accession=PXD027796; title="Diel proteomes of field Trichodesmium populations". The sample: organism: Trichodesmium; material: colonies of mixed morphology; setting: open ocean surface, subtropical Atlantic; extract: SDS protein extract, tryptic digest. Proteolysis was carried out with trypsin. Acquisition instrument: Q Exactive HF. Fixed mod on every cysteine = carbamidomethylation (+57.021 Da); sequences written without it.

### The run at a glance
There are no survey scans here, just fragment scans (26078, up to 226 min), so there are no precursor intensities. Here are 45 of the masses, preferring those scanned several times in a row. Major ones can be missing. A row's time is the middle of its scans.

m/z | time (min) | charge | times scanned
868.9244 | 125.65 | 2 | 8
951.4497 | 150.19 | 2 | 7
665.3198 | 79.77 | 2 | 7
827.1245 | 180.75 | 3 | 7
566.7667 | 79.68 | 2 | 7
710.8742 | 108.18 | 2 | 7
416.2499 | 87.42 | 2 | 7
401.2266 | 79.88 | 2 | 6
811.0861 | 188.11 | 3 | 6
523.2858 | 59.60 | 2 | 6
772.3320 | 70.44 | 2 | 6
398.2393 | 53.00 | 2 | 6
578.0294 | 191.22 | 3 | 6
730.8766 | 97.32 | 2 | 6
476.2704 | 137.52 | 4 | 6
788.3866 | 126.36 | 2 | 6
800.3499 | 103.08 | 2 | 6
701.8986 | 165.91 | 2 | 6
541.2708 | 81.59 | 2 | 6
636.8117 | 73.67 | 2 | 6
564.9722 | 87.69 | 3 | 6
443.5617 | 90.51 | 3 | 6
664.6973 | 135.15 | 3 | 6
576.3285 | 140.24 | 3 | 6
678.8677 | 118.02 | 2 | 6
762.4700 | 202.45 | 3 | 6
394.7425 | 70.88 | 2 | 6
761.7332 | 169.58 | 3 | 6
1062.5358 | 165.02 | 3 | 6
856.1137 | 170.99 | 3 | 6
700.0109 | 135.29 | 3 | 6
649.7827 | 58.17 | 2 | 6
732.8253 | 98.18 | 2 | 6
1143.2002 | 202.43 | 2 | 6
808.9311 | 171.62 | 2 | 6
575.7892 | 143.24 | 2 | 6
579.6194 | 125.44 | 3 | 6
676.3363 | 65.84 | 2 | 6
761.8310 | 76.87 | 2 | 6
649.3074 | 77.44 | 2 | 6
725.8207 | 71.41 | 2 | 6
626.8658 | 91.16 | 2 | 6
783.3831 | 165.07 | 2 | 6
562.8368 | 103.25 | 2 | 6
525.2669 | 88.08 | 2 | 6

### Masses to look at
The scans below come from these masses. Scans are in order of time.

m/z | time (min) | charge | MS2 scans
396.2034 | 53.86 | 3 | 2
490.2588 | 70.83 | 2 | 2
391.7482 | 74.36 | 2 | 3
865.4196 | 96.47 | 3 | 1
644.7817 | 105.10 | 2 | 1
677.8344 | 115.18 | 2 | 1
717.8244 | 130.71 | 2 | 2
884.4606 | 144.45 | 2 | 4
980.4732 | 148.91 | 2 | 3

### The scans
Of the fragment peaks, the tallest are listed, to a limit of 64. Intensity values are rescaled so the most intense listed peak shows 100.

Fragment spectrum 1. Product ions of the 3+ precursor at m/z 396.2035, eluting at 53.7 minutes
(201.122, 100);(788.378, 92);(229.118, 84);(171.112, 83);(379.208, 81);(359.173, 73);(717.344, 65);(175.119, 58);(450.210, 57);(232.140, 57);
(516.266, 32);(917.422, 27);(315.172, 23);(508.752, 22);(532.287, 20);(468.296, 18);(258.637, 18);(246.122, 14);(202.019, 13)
Ranked matches:
  AVVEASNHFGR (99%)
Ion assignments:
- 171.112: b2
- 175.119: y1
- 201.122: int(VE-28)
- 229.118: int(VE)
- 232.140: y2
- 258.637: y4(2+)
- 359.173: y6(2+)
- 379.208: y3
- 450.210: y8-18(2+)
- 508.752: y9(2+)
- 516.266: y4
- 717.344: y6
- 788.378: y7
- 917.422: y8

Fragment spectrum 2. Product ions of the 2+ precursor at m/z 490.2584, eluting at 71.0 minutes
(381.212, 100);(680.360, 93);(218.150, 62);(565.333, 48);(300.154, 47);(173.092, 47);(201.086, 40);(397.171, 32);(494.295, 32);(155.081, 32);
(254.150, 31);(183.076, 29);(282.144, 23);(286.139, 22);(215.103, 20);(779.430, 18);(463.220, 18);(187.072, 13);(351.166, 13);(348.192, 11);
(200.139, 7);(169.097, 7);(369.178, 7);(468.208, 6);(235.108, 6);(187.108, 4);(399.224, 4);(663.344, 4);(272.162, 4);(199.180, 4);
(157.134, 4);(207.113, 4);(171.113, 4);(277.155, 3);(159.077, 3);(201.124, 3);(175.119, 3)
Ranked matches:
  EAVDAIYAK (99%)
Ion assignments:
- 159.077: int(DA-28)
- 171.113: int(AV)
- 173.092: a2
- 183.076: b2-18
- 187.072: int(DA)
- 187.108: int(VD-28)
- 200.139: y2-18
- 201.086: b2
- 201.124: y2-17
- 207.113: int(YA-28)
- 215.103: int(VD)
- 218.150: y2
- 235.108: int(YA)
- 272.162: a3
- 277.155: int(IY)
- 282.144: b3-18
- 286.139: int(AVD)
- 300.154: b3
- 348.192: int(AIY)
- 381.212: y3
- 397.171: b4-18
- 399.224: int(VDAI)
- 463.220: int(DAIY)
- 468.208: b5-18
- 494.295: y4
- 565.333: y5
- 680.360: y6
- 779.430: y7

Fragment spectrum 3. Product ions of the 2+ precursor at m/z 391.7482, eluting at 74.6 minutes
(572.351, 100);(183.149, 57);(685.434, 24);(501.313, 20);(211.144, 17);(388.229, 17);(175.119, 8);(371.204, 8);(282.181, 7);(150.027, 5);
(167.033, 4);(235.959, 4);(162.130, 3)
Ranked matches:
  PLANLVR (65%)
  PIANLVR (20%)
Ion assignments for the leading candidate:
- 175.119: y1
- 183.149: a2
- 211.144: b2
- 282.181: b3
- 501.313: y4
- 572.351: y5
- 685.434: y6

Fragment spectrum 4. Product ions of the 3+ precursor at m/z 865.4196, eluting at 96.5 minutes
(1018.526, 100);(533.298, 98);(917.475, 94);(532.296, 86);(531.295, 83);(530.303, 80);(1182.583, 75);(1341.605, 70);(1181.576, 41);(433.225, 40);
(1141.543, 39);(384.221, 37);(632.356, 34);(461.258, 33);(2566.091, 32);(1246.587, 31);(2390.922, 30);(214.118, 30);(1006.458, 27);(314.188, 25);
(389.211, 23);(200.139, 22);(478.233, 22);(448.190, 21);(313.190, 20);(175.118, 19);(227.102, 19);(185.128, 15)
Ranked matches: unknown

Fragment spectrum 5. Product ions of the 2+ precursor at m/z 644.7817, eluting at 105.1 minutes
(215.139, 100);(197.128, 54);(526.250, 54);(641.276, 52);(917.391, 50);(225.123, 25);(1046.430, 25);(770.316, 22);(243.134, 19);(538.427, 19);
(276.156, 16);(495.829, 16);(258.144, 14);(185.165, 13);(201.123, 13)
Ranked matches:
  ELEFEDSYEK (99%)
Ion assignments:
- 215.139: a2
- 225.123: b2-18
- 243.134: b2
- 258.144: y2-18
- 276.156: y2
- 526.250: y4
- 641.276: y5
- 770.316: y6
- 917.391: y7
- 1046.430: y8

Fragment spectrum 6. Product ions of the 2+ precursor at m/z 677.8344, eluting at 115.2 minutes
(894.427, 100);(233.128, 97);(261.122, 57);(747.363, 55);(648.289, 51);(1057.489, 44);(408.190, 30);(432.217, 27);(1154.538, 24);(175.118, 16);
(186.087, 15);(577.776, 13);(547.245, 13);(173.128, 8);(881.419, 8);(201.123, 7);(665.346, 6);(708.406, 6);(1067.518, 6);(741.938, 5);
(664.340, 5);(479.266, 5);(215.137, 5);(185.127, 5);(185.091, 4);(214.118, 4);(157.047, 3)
Ranked matches:
  LSPYFVTDQER (99%)
Ion assignments:
- 173.128: a2
- 175.118: y1
- 185.091: int(SP)
- 201.123: b2
- 233.128: int(PY-28)
- 261.122: int(PY)
- 408.190: int(PYF)
- 432.217: y3
- 547.245: y4
- 577.776: y9(2+)
- 648.289: y5
- 747.363: y6
- 894.427: y7
- 1057.489: y8
- 1154.538: y9

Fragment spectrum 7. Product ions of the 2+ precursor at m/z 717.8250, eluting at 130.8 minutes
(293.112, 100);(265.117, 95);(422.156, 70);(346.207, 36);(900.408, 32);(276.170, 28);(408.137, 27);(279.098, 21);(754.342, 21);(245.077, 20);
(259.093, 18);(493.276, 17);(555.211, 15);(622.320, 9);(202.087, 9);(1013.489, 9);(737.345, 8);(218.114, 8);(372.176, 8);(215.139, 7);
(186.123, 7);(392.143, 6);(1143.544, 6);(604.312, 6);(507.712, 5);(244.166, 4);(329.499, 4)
Ranked matches:
  YEELYDEFKAQ (99%)
Ion assignments:
- 218.114: y2
- 245.077: int(DE)
- 259.093: int(EE)
- 265.117: a2
- 276.170: int(FK)
- 279.098: int(YD)
- 293.112: b2
- 346.207: y3
- 372.176: int(EEL)
- 392.143: int(DEF)
- 408.137: int(YDE)
- 422.156: b3
- 493.276: y4
- 555.211: int(YDEF)
- 604.312: y5-18
- 622.320: y5
- 737.345: y6
- 900.408: y7
- 1013.489: y8

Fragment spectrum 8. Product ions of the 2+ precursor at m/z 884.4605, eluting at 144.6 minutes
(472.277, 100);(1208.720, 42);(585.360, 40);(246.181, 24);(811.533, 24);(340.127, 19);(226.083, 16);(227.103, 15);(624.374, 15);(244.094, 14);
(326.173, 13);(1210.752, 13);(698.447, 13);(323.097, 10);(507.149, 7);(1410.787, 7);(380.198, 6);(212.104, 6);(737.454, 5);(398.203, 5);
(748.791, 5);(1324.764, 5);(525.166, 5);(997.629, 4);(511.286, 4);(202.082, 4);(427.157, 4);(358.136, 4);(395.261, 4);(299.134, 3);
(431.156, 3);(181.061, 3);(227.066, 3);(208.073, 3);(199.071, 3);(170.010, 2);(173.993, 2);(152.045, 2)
Ranked matches:
  ENNSDPNSVLILPEVK (99%)
Ion assignments:
- 202.082: int(NS)
- 212.104: int(PN)
- 226.083: b2-18
- 227.066: b2-17
- 227.103: int(PE)
- 244.094: b2
- 246.181: y2
- 299.134: int(PNS)
- 326.173: int(PEV)
- 340.127: b3-18
- 358.136: b3
- 398.203: int(PNSV)
- 427.157: b4-18
- 431.156: int(NNSD)
- 472.277: y4
- 511.286: int(PNSVL)
- 585.360: y5
- 624.374: int(PNSVLI)
- 698.447: y6
- 811.533: y7
- 997.629: y9
- 1208.720: y11
- 1410.787: y13

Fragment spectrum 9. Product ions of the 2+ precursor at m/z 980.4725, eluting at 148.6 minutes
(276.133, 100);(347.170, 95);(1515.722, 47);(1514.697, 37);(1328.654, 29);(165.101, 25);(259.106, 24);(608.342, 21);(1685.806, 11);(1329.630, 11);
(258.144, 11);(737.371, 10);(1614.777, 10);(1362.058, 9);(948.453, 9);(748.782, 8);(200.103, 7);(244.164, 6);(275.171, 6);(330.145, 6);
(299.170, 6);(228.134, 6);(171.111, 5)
Ranked matches:
  FQAVGEGYNSGLESFVQK (90%)
Ion assignments:
- 171.111: int(AV)
- 200.103: int(QA)
- 228.134: int(VQ)
- 258.144: y2-17
- 259.106: b2-17
- 275.171: y2
- 276.133: b2
- 299.170: int(QAV)
- 330.145: b3-17
- 347.170: b3
- 608.342: y5
- 737.371: y6
- 1328.654: y12
- 1514.697: y14
- 1685.806: b16

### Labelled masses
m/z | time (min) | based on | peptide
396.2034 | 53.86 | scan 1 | AVVEASNHFGR
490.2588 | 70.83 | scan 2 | EAVDAIYAK
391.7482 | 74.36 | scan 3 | PLANLVR (I or L uncertain)
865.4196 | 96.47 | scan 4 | no label
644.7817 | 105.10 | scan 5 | ELEFEDSYEK
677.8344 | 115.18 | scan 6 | LSPYFVTDQER
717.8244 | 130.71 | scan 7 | YEELYDEFKAQ
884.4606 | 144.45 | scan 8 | ENNSDPNSVLILPEVK
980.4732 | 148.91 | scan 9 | FQAVGEGYNSGLESFVQK